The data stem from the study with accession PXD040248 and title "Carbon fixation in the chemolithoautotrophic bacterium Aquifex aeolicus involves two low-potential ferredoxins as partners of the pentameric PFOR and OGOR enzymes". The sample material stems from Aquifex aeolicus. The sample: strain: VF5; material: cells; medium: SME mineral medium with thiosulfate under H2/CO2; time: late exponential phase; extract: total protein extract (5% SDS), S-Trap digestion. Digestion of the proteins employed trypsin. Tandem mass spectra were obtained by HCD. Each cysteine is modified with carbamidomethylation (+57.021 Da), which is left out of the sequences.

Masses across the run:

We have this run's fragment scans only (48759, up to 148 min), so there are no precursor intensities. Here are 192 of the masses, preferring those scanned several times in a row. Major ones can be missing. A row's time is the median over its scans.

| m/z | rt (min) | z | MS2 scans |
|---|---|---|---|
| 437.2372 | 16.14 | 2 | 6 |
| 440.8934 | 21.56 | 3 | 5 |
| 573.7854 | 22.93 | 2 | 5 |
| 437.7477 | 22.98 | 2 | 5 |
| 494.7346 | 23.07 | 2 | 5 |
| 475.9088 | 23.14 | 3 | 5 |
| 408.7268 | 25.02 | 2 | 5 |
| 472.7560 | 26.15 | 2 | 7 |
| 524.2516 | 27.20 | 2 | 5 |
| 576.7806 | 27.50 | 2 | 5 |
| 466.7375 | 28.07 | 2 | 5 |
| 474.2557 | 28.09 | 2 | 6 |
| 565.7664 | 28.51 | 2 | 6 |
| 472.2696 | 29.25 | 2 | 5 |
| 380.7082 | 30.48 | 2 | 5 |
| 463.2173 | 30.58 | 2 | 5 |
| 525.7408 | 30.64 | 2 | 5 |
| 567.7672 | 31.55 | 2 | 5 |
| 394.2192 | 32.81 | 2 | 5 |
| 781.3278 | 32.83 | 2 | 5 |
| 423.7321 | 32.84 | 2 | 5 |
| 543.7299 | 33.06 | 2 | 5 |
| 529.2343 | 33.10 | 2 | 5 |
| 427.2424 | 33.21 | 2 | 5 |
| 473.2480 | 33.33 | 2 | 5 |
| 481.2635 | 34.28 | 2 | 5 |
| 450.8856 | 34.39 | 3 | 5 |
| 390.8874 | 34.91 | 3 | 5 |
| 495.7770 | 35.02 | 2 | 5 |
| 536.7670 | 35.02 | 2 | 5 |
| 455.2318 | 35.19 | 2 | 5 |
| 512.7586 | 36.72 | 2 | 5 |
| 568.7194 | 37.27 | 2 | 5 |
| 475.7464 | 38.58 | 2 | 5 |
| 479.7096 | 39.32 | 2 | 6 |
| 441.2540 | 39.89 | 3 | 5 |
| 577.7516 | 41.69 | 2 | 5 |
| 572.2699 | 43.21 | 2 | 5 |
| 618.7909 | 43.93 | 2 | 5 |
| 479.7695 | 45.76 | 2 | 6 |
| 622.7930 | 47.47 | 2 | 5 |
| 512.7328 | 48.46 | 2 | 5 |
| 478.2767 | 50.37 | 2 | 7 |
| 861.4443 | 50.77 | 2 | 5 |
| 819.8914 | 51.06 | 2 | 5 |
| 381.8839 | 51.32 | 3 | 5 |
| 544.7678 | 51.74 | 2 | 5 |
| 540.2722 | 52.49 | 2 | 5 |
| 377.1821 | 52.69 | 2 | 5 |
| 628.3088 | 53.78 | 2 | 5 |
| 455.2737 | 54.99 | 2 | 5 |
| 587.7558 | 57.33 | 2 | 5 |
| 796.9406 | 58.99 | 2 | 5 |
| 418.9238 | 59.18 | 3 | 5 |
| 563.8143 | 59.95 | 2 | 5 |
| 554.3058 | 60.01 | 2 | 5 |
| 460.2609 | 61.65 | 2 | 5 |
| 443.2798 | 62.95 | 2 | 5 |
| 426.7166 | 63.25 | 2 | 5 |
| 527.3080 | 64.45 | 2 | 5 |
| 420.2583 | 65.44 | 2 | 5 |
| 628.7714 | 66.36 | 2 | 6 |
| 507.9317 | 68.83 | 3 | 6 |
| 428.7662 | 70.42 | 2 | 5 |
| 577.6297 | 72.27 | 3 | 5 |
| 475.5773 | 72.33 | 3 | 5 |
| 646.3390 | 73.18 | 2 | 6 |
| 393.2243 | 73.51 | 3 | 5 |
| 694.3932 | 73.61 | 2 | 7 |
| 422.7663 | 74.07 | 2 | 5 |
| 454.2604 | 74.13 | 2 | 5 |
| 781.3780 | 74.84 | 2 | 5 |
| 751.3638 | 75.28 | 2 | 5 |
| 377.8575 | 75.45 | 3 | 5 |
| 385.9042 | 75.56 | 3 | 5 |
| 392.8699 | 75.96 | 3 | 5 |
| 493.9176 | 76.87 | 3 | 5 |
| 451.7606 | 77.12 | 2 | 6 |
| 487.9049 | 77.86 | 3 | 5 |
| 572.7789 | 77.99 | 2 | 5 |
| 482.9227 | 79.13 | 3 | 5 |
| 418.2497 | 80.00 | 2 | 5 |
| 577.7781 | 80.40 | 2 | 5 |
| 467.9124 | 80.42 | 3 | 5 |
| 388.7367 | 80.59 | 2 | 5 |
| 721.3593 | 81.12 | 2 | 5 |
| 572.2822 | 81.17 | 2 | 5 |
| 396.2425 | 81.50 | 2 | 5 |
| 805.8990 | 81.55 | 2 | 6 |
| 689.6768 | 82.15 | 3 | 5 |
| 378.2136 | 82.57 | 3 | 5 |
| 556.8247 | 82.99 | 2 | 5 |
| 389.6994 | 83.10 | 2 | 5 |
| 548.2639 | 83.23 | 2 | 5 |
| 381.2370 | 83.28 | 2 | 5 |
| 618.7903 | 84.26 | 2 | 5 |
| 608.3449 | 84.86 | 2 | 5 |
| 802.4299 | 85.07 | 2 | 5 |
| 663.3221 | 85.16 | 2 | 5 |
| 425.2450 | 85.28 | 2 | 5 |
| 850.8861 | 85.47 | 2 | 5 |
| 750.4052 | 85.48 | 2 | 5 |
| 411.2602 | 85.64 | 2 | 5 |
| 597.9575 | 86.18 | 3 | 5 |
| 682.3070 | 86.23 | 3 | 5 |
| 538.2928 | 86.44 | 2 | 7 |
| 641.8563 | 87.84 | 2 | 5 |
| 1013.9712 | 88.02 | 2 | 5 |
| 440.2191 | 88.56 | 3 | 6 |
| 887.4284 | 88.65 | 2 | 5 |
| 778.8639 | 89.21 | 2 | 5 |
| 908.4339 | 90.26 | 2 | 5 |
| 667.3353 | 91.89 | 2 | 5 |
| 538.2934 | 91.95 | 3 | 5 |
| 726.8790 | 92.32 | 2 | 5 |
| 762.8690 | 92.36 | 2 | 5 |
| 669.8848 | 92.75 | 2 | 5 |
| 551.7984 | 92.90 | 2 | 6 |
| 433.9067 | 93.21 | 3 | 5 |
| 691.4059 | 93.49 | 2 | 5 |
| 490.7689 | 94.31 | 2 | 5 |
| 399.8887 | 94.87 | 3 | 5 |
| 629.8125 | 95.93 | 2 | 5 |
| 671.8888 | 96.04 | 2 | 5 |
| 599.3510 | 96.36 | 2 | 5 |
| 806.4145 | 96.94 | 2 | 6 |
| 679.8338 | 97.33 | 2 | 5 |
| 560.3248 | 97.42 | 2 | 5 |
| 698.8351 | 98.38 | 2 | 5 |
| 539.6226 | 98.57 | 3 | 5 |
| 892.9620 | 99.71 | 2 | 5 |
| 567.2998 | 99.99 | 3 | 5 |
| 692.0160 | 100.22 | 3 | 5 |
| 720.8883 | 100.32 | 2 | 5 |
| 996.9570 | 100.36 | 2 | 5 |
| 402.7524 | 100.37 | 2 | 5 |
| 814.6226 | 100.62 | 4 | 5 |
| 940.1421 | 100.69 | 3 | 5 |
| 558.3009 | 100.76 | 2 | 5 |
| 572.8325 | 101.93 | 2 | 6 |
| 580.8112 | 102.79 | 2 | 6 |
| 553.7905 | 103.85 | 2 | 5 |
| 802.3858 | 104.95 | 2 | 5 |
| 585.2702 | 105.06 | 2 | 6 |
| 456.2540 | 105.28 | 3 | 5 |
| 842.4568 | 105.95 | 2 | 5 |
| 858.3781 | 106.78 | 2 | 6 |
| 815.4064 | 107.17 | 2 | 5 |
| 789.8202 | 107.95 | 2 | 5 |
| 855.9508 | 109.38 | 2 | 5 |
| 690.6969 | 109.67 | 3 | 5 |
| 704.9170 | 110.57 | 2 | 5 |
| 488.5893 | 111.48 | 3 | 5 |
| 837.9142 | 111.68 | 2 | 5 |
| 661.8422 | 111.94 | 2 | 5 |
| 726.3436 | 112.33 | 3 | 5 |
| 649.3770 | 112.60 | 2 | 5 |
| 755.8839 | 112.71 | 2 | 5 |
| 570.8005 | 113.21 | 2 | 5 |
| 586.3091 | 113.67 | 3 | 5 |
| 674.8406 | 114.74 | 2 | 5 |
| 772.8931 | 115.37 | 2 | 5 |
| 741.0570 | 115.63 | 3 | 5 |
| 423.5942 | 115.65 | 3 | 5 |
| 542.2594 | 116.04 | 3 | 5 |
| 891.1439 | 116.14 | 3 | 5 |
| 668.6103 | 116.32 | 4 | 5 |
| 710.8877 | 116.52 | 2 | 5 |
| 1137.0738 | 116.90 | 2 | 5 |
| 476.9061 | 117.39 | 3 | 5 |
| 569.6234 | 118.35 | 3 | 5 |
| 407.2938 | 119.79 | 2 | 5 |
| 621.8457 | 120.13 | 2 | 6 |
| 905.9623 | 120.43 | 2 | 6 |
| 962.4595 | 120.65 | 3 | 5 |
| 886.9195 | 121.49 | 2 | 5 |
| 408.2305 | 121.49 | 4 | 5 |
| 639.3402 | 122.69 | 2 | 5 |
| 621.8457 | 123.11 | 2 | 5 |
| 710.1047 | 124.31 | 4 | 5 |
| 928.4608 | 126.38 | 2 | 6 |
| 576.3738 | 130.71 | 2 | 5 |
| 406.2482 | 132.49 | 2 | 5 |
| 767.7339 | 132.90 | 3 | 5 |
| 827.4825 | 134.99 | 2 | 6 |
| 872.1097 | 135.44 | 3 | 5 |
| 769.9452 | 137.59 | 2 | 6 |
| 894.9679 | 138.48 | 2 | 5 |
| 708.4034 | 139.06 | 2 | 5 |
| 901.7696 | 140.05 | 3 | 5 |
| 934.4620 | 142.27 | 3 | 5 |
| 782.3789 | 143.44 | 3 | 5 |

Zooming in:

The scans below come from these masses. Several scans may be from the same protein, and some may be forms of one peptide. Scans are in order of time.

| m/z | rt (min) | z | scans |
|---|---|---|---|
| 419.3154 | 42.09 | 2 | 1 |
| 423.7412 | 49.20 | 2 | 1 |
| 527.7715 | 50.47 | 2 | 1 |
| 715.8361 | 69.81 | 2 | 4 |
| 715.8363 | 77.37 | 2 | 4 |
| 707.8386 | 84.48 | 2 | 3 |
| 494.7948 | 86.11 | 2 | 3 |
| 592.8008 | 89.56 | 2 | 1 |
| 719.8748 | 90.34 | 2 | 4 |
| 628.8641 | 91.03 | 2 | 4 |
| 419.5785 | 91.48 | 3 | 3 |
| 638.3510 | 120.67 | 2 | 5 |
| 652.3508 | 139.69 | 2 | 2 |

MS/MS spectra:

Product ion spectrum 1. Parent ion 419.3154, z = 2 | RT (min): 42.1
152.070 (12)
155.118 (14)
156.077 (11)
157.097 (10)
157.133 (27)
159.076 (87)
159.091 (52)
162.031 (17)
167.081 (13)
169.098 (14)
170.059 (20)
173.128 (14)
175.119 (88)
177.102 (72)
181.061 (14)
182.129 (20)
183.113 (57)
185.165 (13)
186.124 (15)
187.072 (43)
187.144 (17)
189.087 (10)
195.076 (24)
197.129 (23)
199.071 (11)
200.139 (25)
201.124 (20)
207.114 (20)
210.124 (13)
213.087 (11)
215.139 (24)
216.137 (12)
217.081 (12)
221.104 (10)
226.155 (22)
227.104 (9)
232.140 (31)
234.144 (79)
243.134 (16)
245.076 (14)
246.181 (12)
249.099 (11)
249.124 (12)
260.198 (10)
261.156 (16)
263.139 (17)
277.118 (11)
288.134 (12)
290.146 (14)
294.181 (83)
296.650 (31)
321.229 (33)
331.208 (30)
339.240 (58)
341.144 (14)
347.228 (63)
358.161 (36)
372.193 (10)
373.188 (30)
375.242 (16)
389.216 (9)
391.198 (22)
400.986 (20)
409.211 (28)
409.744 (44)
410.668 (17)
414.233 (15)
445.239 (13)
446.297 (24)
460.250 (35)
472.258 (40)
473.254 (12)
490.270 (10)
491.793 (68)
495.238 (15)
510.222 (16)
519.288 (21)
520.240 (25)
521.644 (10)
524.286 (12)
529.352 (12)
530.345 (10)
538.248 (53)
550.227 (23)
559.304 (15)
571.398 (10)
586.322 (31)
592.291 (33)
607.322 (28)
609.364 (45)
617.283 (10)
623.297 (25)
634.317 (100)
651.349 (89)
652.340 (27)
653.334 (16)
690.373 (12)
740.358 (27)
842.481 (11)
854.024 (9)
Labelled peaks: -
First choice: not identified

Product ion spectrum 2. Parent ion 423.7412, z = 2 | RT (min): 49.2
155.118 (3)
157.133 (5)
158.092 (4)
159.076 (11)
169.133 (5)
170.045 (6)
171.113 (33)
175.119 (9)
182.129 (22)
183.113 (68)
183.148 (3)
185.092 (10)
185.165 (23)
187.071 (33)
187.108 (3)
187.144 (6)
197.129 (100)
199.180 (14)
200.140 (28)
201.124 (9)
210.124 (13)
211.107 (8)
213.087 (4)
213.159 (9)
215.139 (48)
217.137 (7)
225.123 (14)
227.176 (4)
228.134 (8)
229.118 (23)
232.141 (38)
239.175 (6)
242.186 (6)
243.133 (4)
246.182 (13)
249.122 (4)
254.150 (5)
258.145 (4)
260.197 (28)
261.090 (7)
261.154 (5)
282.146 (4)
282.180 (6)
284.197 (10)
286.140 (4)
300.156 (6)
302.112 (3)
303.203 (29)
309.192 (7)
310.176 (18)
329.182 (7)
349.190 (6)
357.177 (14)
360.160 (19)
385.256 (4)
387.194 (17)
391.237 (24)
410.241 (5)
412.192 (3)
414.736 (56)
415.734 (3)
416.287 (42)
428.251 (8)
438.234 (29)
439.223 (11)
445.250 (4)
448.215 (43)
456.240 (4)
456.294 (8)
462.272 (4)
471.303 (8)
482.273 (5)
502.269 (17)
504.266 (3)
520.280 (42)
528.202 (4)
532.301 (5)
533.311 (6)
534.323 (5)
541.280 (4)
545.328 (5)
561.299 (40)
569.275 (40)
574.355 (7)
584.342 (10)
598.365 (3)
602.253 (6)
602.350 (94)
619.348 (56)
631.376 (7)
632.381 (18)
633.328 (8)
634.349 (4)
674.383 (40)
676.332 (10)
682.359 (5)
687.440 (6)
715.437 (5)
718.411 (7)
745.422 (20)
Labelled peaks: y5 at 619.348 | parent-H2O²⁺ at 414.736 | y4 at 520.280 | b5-H2O at 569.275 | b4-H2O at 438.234 | y2 at 260.197 | a2 at 200.140 | y3 at 391.237 | internal VEM at 360.160 | y5²⁺ at 310.176 | y4-H2O at 502.269 | b2-H2O at 210.124 | b4-NH3 at 439.223 | b2-NH3 at 211.107 | a4 at 428.251 | b2 at 228.134 | b3-H2O at 309.192 | y6 at 718.411 | y2-H2O at 242.186 | b6-H2O at 682.359 | b4 at 456.240
First choice: QVVEMIK [0.99]
Source protein: Rhodanese domain-containing protein (aq_1599, O67534)
Probable co-eluting peptide: EIGELGVK (2+, m/z 422.74): b2 at 243.133 | y2 at 246.182 | b3 at 300.156 | y3 at 303.203 | y4 at 416.287 | y5 at 545.328 | y6 at 602.350 | y7 at 715.437

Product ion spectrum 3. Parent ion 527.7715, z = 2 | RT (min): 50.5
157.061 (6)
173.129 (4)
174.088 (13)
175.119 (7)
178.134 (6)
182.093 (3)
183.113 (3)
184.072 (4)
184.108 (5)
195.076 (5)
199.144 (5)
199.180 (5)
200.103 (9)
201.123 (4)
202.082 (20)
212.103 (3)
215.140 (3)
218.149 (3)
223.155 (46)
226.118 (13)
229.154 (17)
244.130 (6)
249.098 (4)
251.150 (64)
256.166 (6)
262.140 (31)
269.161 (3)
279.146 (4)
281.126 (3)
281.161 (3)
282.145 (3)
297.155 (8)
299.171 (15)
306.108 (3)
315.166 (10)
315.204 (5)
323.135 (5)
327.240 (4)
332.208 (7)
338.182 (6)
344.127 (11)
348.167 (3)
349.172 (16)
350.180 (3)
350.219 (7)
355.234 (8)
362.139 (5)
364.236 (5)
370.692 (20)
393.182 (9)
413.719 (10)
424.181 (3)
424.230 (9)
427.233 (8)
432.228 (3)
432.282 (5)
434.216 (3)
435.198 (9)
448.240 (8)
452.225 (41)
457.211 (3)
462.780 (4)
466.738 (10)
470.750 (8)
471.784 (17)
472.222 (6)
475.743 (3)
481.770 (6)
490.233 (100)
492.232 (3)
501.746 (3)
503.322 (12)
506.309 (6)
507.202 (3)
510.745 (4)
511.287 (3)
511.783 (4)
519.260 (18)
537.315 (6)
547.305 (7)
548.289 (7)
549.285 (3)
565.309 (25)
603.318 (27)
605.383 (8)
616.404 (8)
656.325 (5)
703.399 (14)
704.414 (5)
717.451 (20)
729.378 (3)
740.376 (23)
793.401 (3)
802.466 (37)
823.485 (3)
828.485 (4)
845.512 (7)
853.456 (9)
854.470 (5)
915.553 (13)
Labelled peaks: y4 at 490.233 | b4 at 452.225 | y2 at 262.140 | y5 at 603.318 | b5 at 565.309 | y6 at 740.376 | b2 at 202.082 | y6²⁺ at 370.692 | parent-NH3²⁺ at 519.260 | a2 at 174.088 | internal PMD at 344.127 | b3 at 315.166 | a4 at 424.230 | y3 at 393.182 | b4-NH3 at 435.198 | y7 at 853.456 | y8²⁺ at 470.750 | y7²⁺ at 427.233 | b3-H2O at 297.155 | a5 at 537.315 | y4-H2O at 472.222 | y2-H2O at 244.130 | internal SLH at 338.182 | internal LHI at 364.236 | internal SL at 201.123 | internal SL-CO at 173.129 | b2-H2O at 184.072 | b7 at 793.401 | internal IPMD at 457.211 | b4-H2O at 434.216 | internal SL-H2O at 183.113
First choice: NSLHIPMDK [0.99]
Source protein: Rhodanese domain-containing protein (aq_1599, O67534)
Probable co-eluting peptide: HLVGVVVSDK (2+, m/z 526.81): b2 at 251.150 | y3 at 349.172 | b3 at 350.219 | y4 at 448.240 | b5 at 506.309 | y5 at 547.305 | y7 at 703.399 | y8 at 802.466 | y9 at 915.553

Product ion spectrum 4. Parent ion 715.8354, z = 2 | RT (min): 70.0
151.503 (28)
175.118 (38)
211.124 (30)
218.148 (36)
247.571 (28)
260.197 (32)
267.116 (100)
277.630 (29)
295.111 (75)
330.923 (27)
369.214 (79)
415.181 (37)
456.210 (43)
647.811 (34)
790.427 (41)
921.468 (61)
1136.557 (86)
Labelled peaks: a2 at 267.116 | y10 at 1136.557 | b2 at 295.111 | y8 at 921.468 | y7 at 790.427 | y2 at 218.148
First choice: M(+15.99)FSQMTQETLAK [0.90]
Source protein: Rhodanese domain-containing protein (aq_1599, O67534)

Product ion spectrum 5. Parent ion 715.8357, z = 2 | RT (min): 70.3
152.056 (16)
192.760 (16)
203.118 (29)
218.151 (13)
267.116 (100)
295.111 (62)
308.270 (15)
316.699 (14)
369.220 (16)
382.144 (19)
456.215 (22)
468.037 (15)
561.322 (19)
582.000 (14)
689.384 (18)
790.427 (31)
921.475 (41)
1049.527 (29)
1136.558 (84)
The same precursor as scan 4 and at about the same time. Shared peaks include that scan's b2, y2, y7, y8 and y10.
Labelled peaks: a2 at 267.116 | y10 at 1136.558 | b2 at 295.111 | y8 at 921.475 | y7 at 790.427 | y9 at 1049.527 | y5 at 561.322 | b3 at 382.144 | y6 at 689.384 | y2 at 218.151
First choice: M(+15.99)FSQMTQETLAK [0.99]
Source protein: Rhodanese domain-containing protein (aq_1599, O67534)

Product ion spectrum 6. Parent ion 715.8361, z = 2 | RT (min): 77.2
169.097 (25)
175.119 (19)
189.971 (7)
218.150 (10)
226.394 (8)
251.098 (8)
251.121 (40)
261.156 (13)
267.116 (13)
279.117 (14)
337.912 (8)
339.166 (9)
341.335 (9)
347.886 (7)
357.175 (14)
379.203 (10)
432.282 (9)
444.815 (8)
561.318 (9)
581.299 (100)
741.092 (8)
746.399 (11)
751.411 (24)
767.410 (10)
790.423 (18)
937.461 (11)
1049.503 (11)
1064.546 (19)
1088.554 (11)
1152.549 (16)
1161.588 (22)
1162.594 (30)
The same precursor as scan 5, but 7 min later. A modification may sit on another residue here, which would move the fragments between the two sites. Recurring here: that scan's y2, y5 and y7.
Labelled peaks: a2 at 251.121 | y7 at 790.423 | y10 at 1152.549 | b2 at 279.117 | y8 at 937.461 | y10-CH4SO at 1088.554 | y2 at 218.150 | y5 at 561.318 | y4 at 432.282
First choice: MFSQM(+15.99)TQETLAK [0.99]
Source protein: Rhodanese domain-containing protein (aq_1599, O67534)

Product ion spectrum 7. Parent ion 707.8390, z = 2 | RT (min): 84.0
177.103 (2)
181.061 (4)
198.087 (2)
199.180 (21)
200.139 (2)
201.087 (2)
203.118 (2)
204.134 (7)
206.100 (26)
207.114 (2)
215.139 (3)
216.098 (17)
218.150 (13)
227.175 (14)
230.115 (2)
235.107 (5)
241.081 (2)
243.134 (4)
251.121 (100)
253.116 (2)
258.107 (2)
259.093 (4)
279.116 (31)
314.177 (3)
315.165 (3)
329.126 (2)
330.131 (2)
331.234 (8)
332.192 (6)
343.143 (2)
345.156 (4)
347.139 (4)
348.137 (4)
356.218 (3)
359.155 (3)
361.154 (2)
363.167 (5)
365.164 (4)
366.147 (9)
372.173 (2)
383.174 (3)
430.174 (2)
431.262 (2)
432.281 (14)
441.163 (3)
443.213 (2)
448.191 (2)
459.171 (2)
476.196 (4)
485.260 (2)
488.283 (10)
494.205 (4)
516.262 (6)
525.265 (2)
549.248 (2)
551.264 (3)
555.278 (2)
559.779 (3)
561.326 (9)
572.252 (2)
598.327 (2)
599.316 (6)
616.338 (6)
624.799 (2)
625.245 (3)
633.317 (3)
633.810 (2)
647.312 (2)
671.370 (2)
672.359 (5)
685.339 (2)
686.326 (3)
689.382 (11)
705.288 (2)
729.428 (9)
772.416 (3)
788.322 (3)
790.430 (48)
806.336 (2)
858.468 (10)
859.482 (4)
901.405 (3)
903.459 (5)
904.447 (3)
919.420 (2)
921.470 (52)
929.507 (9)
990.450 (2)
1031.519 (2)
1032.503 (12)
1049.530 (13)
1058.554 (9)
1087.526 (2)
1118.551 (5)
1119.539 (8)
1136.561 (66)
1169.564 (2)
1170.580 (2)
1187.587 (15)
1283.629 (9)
Compared with scan 4, this peptide measures about 15.99 Da lighter. Recurring here: scan 4's y2, y7, y8 and y10. Shifted by that mass: that scan's b2 to 279.116.
Labelled peaks: a2 at 251.121 | y10 at 1136.561 | y8 at 921.470 | y7 at 790.430 | b2 at 279.116 | internal SQ at 216.098 | y4 at 432.281 | y9 at 1049.530 | y2 at 218.150 | y9-NH3 at 1032.503 | y6 at 689.382 | b3 at 366.147 | y5 at 561.326 | y11 at 1283.629 | y3 at 331.234 | y10-NH3 at 1119.539 | y9-H2O²⁺ at 516.262 | y8-H2O at 903.459 | y10-H2O at 1118.551 | internal FS at 235.107 | y6-NH3 at 672.359 | internal FSQ at 363.167 | b4-H2O at 476.196 | b4 at 494.205 | internal SQM at 347.139 | b3-H2O at 348.137 | internal FSQ-H2O at 345.156 | y10-H2O²⁺ at 559.779 | internal TL at 215.139 | internal TQE at 359.155 | y8-NH3 at 904.447 | y7-H2O at 772.416 | y11-H2O²⁺ at 633.317 | b5 at 625.245 | internal SQ-H2O at 198.087 | internal QMT at 361.154 | internal QE at 258.107 | y2-H2O at 200.139 | y11-NH3²⁺ at 633.810 | internal TQ at 230.115 | y9-H2O at 1031.519 | internal FS-CO at 207.114 | y6-H2O at 671.370 | y9²⁺ at 525.265 | internal SQM-H2O at 329.126 | internal QMT-H2O at 343.143
First choice: MFSQMTQETLAK [0.99]
Source protein: Rhodanese domain-containing protein (aq_1599, O67534)
Probable co-eluting peptide: LLEEAELQGVQGK (2+, m/z 707.38): y2 at 204.134 | b2 at 227.175 | y3 at 332.192 | b3 at 356.218 | y4 at 431.262 | b4 at 485.260 | y5 at 488.283 | y6 at 616.338 | b6 at 685.339 | y7 at 729.428 | y8 at 858.468 | y9 at 929.507 | y11 at 1187.587

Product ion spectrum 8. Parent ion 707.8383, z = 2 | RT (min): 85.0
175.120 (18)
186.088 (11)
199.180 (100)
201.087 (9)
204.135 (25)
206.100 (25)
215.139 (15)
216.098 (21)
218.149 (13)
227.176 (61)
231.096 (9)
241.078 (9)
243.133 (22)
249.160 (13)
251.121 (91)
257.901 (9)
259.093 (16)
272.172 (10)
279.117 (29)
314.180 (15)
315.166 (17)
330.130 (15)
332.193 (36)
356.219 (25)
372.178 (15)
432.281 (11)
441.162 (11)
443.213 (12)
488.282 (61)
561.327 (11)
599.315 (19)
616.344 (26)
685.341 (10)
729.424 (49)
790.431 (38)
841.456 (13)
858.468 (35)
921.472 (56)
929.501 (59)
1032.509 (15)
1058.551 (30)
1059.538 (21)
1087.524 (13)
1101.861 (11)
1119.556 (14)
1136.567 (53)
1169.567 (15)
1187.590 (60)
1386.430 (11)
Same precursor as scan 7. Recurring here: scan 7's b2, y2, y4, y5, y7, y8 and y10.
Labelled peaks: a2 at 251.121 | y8 at 921.472 | y10 at 1136.567 | y7 at 790.431 | b2 at 279.117 | y9-NH3 at 1032.509 | y10-NH3 at 1119.556 | y2 at 218.149 | y4 at 432.281 | y5 at 561.327
First choice: MFSQMTQETLAK [0.99]
Source protein: Rhodanese domain-containing protein (aq_1599, O67534)
Probable co-eluting peptide: LLEEAELQGVQGK (2+, m/z 707.38): y2 at 204.135 | b2 at 227.176 | y3 at 332.193 | b3 at 356.219 | y5 at 488.282 | y6 at 616.344 | b6 at 685.341 | y7 at 729.424 | y8 at 858.468 | y9 at 929.501 | y10 at 1058.551 | y11 at 1187.590

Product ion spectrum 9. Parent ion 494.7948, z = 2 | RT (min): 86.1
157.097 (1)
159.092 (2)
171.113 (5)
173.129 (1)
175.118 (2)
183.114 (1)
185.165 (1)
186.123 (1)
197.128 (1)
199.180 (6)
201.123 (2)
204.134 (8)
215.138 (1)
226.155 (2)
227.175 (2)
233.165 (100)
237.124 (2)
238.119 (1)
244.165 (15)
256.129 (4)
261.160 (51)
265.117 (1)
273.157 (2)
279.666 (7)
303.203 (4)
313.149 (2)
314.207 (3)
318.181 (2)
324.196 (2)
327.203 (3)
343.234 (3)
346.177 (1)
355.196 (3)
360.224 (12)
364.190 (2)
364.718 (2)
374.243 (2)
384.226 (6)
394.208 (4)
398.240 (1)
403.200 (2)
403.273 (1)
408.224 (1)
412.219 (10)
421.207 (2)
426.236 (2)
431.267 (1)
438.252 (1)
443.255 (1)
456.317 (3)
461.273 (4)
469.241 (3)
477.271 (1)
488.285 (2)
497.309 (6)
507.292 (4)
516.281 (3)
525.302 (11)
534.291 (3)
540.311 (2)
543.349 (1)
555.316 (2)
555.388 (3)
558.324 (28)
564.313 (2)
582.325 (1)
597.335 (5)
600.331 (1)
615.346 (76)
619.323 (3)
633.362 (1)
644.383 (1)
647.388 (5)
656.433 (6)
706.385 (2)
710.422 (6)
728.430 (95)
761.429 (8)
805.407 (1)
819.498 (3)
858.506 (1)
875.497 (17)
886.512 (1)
Labelled peaks: a2 at 233.165 | y6 at 728.430 | b5 at 615.346 | b2 at 261.160 | y7 at 875.497 | y6-H2O at 710.422 | b5-H2O at 597.335 | internal KPE at 355.196 | internal KPEN at 469.241 | internal KP at 226.155 | y6²⁺ at 364.718 | y3 at 374.243 | y5 at 600.331 | y7²⁺ at 438.252 | y5-H2O at 582.325
First choice: LFKPENLK [0.80]
Source protein: Rhodanese domain-containing protein (aq_1599, O67534), if the peptide is right

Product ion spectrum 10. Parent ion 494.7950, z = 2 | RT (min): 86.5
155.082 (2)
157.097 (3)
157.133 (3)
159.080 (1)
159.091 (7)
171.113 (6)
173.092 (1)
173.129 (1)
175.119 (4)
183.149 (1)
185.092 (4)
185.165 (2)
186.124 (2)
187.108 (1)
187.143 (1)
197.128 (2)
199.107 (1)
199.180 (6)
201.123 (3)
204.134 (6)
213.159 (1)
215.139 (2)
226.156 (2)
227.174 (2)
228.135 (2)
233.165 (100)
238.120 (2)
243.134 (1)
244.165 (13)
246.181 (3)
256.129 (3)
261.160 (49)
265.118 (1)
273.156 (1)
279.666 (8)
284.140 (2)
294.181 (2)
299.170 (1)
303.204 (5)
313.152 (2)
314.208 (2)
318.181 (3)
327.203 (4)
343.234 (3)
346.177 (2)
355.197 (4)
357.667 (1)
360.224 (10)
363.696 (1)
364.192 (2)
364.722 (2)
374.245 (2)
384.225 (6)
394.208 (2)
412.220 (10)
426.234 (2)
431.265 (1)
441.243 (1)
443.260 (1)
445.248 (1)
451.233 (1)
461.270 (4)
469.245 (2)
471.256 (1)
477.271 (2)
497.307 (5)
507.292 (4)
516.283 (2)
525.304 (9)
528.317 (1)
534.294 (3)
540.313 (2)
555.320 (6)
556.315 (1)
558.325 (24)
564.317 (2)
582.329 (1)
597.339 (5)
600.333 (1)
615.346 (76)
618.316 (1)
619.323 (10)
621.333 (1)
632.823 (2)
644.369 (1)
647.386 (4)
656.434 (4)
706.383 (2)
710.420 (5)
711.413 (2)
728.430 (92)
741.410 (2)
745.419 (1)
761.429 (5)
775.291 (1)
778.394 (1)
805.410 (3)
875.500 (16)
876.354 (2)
Labelled peaks: a2 at 233.165 | y6 at 728.430 | b5 at 615.346 | b2 at 261.160 | y7 at 875.500 | y6-H2O at 710.420 | b5-H2O at 597.339 | internal KPE at 355.197 | internal NL at 228.135 | y6-NH3 at 711.413 | y6²⁺ at 364.722 | internal KP at 226.156 | y3 at 374.245 | y5-H2O at 582.329 | y5 at 600.333 | b5-H2O²⁺ at 299.170
First choice: LFKPENLK [0.75]
Source protein: Rhodanese domain-containing protein (aq_1599, O67534), if the peptide is right

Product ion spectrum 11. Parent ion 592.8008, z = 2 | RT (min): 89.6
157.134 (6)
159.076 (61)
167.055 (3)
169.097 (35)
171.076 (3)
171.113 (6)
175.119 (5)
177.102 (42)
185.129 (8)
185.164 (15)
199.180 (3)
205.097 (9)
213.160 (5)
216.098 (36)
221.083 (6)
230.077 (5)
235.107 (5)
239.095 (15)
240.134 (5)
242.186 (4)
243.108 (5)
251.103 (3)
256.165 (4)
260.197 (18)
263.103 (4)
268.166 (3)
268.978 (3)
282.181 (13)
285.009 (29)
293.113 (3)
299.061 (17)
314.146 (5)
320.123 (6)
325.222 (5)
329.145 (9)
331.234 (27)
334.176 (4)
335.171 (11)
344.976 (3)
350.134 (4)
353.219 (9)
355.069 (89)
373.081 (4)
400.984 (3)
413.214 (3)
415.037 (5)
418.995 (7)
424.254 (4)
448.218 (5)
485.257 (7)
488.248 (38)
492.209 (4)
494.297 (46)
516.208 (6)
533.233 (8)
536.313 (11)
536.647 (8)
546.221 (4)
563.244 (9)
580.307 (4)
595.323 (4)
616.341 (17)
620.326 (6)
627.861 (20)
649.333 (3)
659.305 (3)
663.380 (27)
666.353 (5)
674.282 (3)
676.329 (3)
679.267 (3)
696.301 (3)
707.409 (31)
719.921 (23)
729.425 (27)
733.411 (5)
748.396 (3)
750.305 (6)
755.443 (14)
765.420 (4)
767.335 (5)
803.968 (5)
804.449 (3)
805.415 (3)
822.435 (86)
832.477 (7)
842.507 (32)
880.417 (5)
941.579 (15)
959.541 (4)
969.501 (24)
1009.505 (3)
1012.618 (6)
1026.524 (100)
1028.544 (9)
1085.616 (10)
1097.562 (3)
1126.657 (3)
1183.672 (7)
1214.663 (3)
Labelled peaks: y9 at 1026.524 | y7 at 822.435 | b2 at 159.076 | y4 at 494.297 | b3 at 216.098 | y6 at 707.409 | y3 at 331.234 | y8 at 969.501 | y2 at 260.197 | internal DNV at 329.145 | y8²⁺ at 485.257 | internal GFD at 320.123 | internal NVYA at 448.218 | y2-H2O at 242.186 | internal DNVY at 492.209 | internal VYA at 334.176 | y10 at 1097.562 | y7-NH3 at 805.415 | y9-NH3 at 1009.505 | b7-NH3 at 674.282
First choice: SAGFDNVYALK [0.99]
Source protein: Rhodanese domain-containing protein (aq_1599, O67534)

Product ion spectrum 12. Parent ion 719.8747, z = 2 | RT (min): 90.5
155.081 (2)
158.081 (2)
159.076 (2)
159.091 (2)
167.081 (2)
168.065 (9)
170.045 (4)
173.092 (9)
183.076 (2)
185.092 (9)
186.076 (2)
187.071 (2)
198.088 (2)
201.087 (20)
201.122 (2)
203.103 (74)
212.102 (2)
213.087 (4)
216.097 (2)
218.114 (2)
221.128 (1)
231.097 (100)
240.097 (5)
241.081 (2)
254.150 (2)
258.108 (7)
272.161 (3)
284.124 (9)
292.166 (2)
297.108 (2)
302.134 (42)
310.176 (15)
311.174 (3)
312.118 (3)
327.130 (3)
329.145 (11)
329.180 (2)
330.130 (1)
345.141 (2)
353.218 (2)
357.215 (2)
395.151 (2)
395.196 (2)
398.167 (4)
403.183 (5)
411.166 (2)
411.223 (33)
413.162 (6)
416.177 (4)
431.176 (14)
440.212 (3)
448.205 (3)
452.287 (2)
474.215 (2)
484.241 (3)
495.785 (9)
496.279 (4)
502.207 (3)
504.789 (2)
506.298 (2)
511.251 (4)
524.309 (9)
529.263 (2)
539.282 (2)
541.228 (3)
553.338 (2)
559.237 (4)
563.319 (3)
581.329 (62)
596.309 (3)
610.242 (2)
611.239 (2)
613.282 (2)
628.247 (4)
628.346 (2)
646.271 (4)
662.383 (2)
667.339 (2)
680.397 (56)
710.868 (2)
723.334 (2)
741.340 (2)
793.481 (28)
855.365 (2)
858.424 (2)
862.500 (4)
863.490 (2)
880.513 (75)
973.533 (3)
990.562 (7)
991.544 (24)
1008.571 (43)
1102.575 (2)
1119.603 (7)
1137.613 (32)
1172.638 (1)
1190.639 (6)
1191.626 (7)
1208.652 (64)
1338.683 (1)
Labelled peaks: b2 at 231.097 | y8 at 880.513 | a2 at 203.103 | y11 at 1208.652 | y5 at 581.329 | y6 at 680.397 | y9 at 1008.571 | b3 at 302.134 | y3 at 411.223 | y10 at 1137.613 | y7 at 793.481 | y9-NH3 at 991.544 | internal EA at 201.087 | y2 at 310.176 | b4 at 431.176 | internal AEQ at 329.145 | y4 at 524.309 | b3-H2O at 284.124 | internal EA-CO at 173.092 | y9-H2O²⁺ at 495.785 | internal EQ at 258.108 | y10-H2O at 1119.603 | y11-NH3 at 1191.626 | y9-H2O at 990.562 | b4-H2O at 413.162 | y11-H2O at 1190.639 | internal EQ-H2O at 240.097 | a4 at 403.183 | b2-H2O at 213.087 | y8-H2O at 862.500 | b5 at 559.237 | y9-NH3²⁺ at 496.279 | b6 at 646.271 | internal AEQS at 416.177 | internal EAE-H2O at 312.118 | internal GLT at 272.161 | y5-H2O at 563.319 | internal EQS-H2O at 327.130 | b5-H2O at 541.228 | parent-H2O²⁺ at 710.868 | internal EA-H2O at 183.076 | internal QSI at 329.180 | y4-H2O at 506.298 | y9²⁺ at 504.789 | y2-H2O at 292.166 | b7-H2O at 741.340 | internal GLT-H2O at 254.150 | y6-H2O at 662.383 | y8-NH3 at 863.490 | internal QS at 216.097 | internal SIVG at 357.215 | internal QS-H2O at 198.088 | internal EQS at 345.141 | b8 at 858.424 | internal SI at 201.122 | internal EAE at 330.130
First choice: TEAEQSIVGLTYK [0.99]
Source protein: Rhodanese domain-containing protein (aq_1599, O67534)

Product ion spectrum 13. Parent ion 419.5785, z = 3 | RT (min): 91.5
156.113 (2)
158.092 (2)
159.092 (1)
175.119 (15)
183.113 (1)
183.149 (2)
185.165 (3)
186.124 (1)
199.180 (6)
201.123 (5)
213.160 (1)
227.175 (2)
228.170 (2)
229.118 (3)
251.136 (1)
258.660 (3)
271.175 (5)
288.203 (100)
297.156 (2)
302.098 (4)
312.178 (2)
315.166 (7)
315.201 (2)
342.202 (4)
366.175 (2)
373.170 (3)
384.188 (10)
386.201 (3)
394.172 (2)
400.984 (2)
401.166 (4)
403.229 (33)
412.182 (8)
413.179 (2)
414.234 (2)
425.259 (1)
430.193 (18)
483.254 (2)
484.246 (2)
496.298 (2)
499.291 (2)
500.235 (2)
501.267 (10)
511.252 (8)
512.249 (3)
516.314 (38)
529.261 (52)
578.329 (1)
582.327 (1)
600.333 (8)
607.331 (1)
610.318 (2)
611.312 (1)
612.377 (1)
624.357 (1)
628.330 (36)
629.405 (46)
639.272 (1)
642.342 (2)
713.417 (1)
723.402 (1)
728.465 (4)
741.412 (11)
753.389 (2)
Labelled peaks: y2 at 288.203 | b5 at 529.261 | y4 at 516.314 | b6 at 628.330 | y3 at 403.229 | b4 at 430.193 | y1 at 175.119 | b7 at 741.412 | a5 at 501.267 | a6 at 600.333 | b4-H2O at 412.182 | b5-H2O at 511.252 | b3 at 315.166 | internal LL-CO at 199.180 | y2-NH3 at 271.175 | internal LD-CO at 201.123 | internal GEDV at 401.166 | internal GED at 302.098 | internal LLD at 342.202 | y6 at 728.465 | internal LD at 229.118 | internal VL-CO at 185.165 | y3-NH3 at 386.201 | y4²⁺ at 258.660 | b6-H2O at 610.318 | y1-NH3 at 158.092 | y4-NH3 at 499.291 | y5²⁺ at 315.201 | internal LL at 227.175 | b3-H2O at 297.156 | a7 at 713.417 | b7-H2O at 723.402 | internal VL at 213.160 | y5-NH3 at 612.377 | b2 at 186.124
First choice: KGEDVVLLDIR [0.99]
Source protein: Rhodanese domain-containing protein (aq_1599, O67534)

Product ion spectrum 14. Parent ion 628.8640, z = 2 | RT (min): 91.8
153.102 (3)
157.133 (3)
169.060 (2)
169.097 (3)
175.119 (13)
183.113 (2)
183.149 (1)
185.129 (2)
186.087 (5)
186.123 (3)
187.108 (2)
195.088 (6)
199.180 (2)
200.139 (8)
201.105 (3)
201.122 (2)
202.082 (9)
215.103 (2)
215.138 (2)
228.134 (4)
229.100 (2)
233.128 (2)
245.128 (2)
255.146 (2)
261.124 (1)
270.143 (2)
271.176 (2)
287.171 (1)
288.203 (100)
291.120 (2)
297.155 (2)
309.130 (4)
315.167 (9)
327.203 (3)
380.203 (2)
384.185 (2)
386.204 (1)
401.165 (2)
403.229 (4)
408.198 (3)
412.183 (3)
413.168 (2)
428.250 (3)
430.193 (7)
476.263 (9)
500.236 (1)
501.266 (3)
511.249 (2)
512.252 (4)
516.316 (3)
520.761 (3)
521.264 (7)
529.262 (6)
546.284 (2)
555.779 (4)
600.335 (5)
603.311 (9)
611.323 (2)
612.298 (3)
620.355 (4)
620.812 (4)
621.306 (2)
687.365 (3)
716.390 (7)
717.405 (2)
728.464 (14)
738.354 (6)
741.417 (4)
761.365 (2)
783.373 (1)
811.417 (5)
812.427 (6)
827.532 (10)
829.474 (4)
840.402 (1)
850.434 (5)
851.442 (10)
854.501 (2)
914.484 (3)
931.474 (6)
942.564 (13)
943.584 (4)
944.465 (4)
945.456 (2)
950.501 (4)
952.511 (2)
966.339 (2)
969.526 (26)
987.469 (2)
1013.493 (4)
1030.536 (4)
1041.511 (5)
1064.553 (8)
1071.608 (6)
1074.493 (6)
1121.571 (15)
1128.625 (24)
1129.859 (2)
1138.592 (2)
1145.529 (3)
Same neutral mass as scan 13, at another charge and at about the same time. The peaks in common include scan 13's b4, b5, b7, y1, y2, y3, y4 and y6.
Labelled peaks: y2 at 288.203 | b9 at 969.526 | y10 at 1128.625 | y6 at 728.464 | y1 at 175.119 | y8 at 942.564 | y7 at 827.532 | b9-H2O²⁺ at 476.263 | b3 at 315.167 | b4 at 430.193 | y9 at 1071.608 | b5 at 529.262 | parent-NH3²⁺ at 620.355 | b7 at 741.417 | y3 at 403.229 | b2-NH3 at 169.097 | y4 at 516.316 | b4-H2O at 412.183 | b2 at 186.123 | a5 at 501.266 | b3-H2O at 297.155 | internal DV-CO at 187.108 | b8 at 854.501 | y2-NH3 at 271.176 | b4-NH3 at 413.168 | internal DV at 215.103 | b9-NH3 at 952.511 | internal GEDV at 401.165 | b5-H2O at 511.249 | a3 at 287.171 | y3-NH3 at 386.204
First choice: KGEDVVLLDIR [0.99]
Source protein: Rhodanese domain-containing protein (aq_1599, O67534)
Probable co-eluting peptide: HGNVIFDGFPR (2+, m/z 629.82): b2 at 195.088 | b3 at 309.130 | b4 at 408.198 | y6 at 738.354 | b7 at 783.373 | b8 at 840.402 | y7 at 851.442 | b9 at 987.469 | y9 at 1064.553 | y10 at 1121.571

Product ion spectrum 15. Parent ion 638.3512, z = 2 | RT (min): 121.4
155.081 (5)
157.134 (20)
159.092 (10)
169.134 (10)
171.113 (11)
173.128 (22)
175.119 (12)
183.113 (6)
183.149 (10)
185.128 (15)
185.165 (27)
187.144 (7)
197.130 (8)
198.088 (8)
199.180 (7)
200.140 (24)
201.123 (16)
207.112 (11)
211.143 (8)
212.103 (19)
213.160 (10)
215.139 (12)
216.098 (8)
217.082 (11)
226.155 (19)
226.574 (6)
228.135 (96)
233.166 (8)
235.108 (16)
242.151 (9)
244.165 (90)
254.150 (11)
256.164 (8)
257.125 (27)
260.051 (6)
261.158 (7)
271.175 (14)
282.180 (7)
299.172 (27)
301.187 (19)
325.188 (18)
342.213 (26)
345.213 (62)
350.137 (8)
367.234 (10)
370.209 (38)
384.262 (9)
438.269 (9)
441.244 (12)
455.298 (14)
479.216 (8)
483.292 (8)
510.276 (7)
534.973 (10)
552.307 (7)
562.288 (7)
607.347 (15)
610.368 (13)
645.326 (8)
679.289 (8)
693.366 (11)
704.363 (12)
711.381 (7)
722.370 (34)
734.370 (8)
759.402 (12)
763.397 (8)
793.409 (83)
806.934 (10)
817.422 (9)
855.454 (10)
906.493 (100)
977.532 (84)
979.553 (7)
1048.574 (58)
Labelled peaks: y8 at 906.493 | b3 at 228.135 | y2 at 244.165 | y9 at 977.532 | y7 at 793.409 | y3 at 345.213 | y10 at 1048.574 | b5 at 370.209 | y6 at 722.370 | b4 at 299.172 | a5 at 342.213 | a3 at 200.140 | internal VT-CO at 173.128 | internal IA-CO at 157.134 | y2-H2O at 226.155 | internal VT at 201.123 | internal IA at 185.128 | y5 at 607.347 | a6 at 455.298 | a4 at 271.175 | y6-H2O at 704.363 | internal GI at 171.113 | internal GIA at 242.151 | internal ADY at 350.137 | internal IAA at 256.164 | b6 at 483.292 | internal DYVT at 479.216 | internal VT-H2O at 183.113
First choice: GGIAALADYVTPK [0.99]
Source protein: Rhodanese domain-containing protein (aq_1599, O67534)

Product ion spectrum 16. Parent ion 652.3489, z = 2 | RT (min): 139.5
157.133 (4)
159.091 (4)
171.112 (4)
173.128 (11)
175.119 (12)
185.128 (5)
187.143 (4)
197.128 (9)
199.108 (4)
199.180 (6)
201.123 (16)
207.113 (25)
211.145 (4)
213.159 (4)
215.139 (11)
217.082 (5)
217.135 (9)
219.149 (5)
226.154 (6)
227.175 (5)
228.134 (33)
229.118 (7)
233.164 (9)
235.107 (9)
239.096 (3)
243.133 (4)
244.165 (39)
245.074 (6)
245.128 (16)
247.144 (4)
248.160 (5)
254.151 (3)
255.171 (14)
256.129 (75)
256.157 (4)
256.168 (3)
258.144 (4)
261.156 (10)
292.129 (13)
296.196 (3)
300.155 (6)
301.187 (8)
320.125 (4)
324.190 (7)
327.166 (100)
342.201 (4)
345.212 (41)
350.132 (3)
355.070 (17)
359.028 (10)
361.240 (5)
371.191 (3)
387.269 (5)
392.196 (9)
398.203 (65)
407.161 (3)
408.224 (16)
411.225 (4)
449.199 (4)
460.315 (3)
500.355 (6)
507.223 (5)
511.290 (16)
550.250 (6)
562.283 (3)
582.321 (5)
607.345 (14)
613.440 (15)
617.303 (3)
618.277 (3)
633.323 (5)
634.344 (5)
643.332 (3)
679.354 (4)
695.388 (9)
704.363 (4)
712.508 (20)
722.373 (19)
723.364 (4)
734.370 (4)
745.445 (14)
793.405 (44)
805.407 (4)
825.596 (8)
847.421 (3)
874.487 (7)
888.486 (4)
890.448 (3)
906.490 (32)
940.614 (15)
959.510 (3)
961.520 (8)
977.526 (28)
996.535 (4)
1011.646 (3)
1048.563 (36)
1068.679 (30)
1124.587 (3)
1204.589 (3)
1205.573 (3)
Against scan 15, the neutral mass is about 28.00 Da heavier. The peaks in common include that scan's y2, y3, y5, y6, y7, y8, y9 and y10. Moved by the same mass: scan 15's b3 to 256.129, b4 to 327.166, b5 to 398.203, b6 to 511.290.
Labelled peaks: b4 at 327.166 | b3 at 256.129 | b5 at 398.203 | y7 at 793.405 | y3 at 345.212 | y2 at 244.165 | y10 at 1048.563 | a3 at 228.134 | y8 at 906.490 | y9 at 977.526 | y6 at 722.373 | internal VT at 201.123 | b6 at 511.290 | y5 at 607.345 | internal VT-CO at 173.128 | internal LAD at 300.155 | y2-H2O at 226.154 | internal IA at 185.128 | b7 at 582.321 | internal IA-CO at 157.133 | internal GI at 171.112 | internal ADYV at 449.199 | internal TP at 199.108 | y6-H2O at 704.363 | y8-H2O at 888.486 | internal ADY at 350.132 | internal ALAD at 371.191 | y9-H2O at 959.510
First choice: (+27.99)-GGIAALADYVTPK [0.90]
Source protein: Rhodanese domain-containing protein (aq_1599, O67534)

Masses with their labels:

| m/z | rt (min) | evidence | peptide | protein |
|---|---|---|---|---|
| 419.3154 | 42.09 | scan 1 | unlabelled | - |
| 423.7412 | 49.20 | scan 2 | QVVEMIK | Rhodanese domain-containing protein (O67534) |
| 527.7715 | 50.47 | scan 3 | NSLHIPMDK | Rhodanese domain-containing protein (O67534) |
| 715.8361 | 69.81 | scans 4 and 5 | M(+15.99)FSQMTQETLAK | Rhodanese domain-containing protein (O67534) |
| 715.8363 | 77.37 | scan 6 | MFSQM(+15.99)TQETLAK | Rhodanese domain-containing protein (O67534) |
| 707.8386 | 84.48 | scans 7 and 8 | MFSQMTQETLAK | Rhodanese domain-containing protein (O67534) |
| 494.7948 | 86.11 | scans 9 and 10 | LFKPENLK (uncertain) | Rhodanese domain-containing protein (O67534), if the peptide is right |
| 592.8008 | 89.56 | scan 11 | SAGFDNVYALK | Rhodanese domain-containing protein (O67534) |
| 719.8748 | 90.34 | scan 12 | TEAEQSIVGLTYK | Rhodanese domain-containing protein (O67534) |
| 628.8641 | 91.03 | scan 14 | KGEDVVLLDIR | Rhodanese domain-containing protein (O67534) |
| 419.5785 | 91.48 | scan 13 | KGEDVVLLDIR | Rhodanese domain-containing protein (O67534) |
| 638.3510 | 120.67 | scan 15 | GGIAALADYVTPK | Rhodanese domain-containing protein (O67534) |
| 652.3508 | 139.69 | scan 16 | (+27.99)-GGIAALADYVTPK | Rhodanese domain-containing protein (O67534) |

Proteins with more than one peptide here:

- Scans 2, 3, 4, 5, 6, 7, 8, 11, 12, 13, 14, 15 and 16: 7 peptides of Rhodanese domain-containing protein (aq_1599, O67534). These scans cover residues 35-46, 55-94 and 129-152 of its 158 residues. Scans 9 and 10 may belong here too.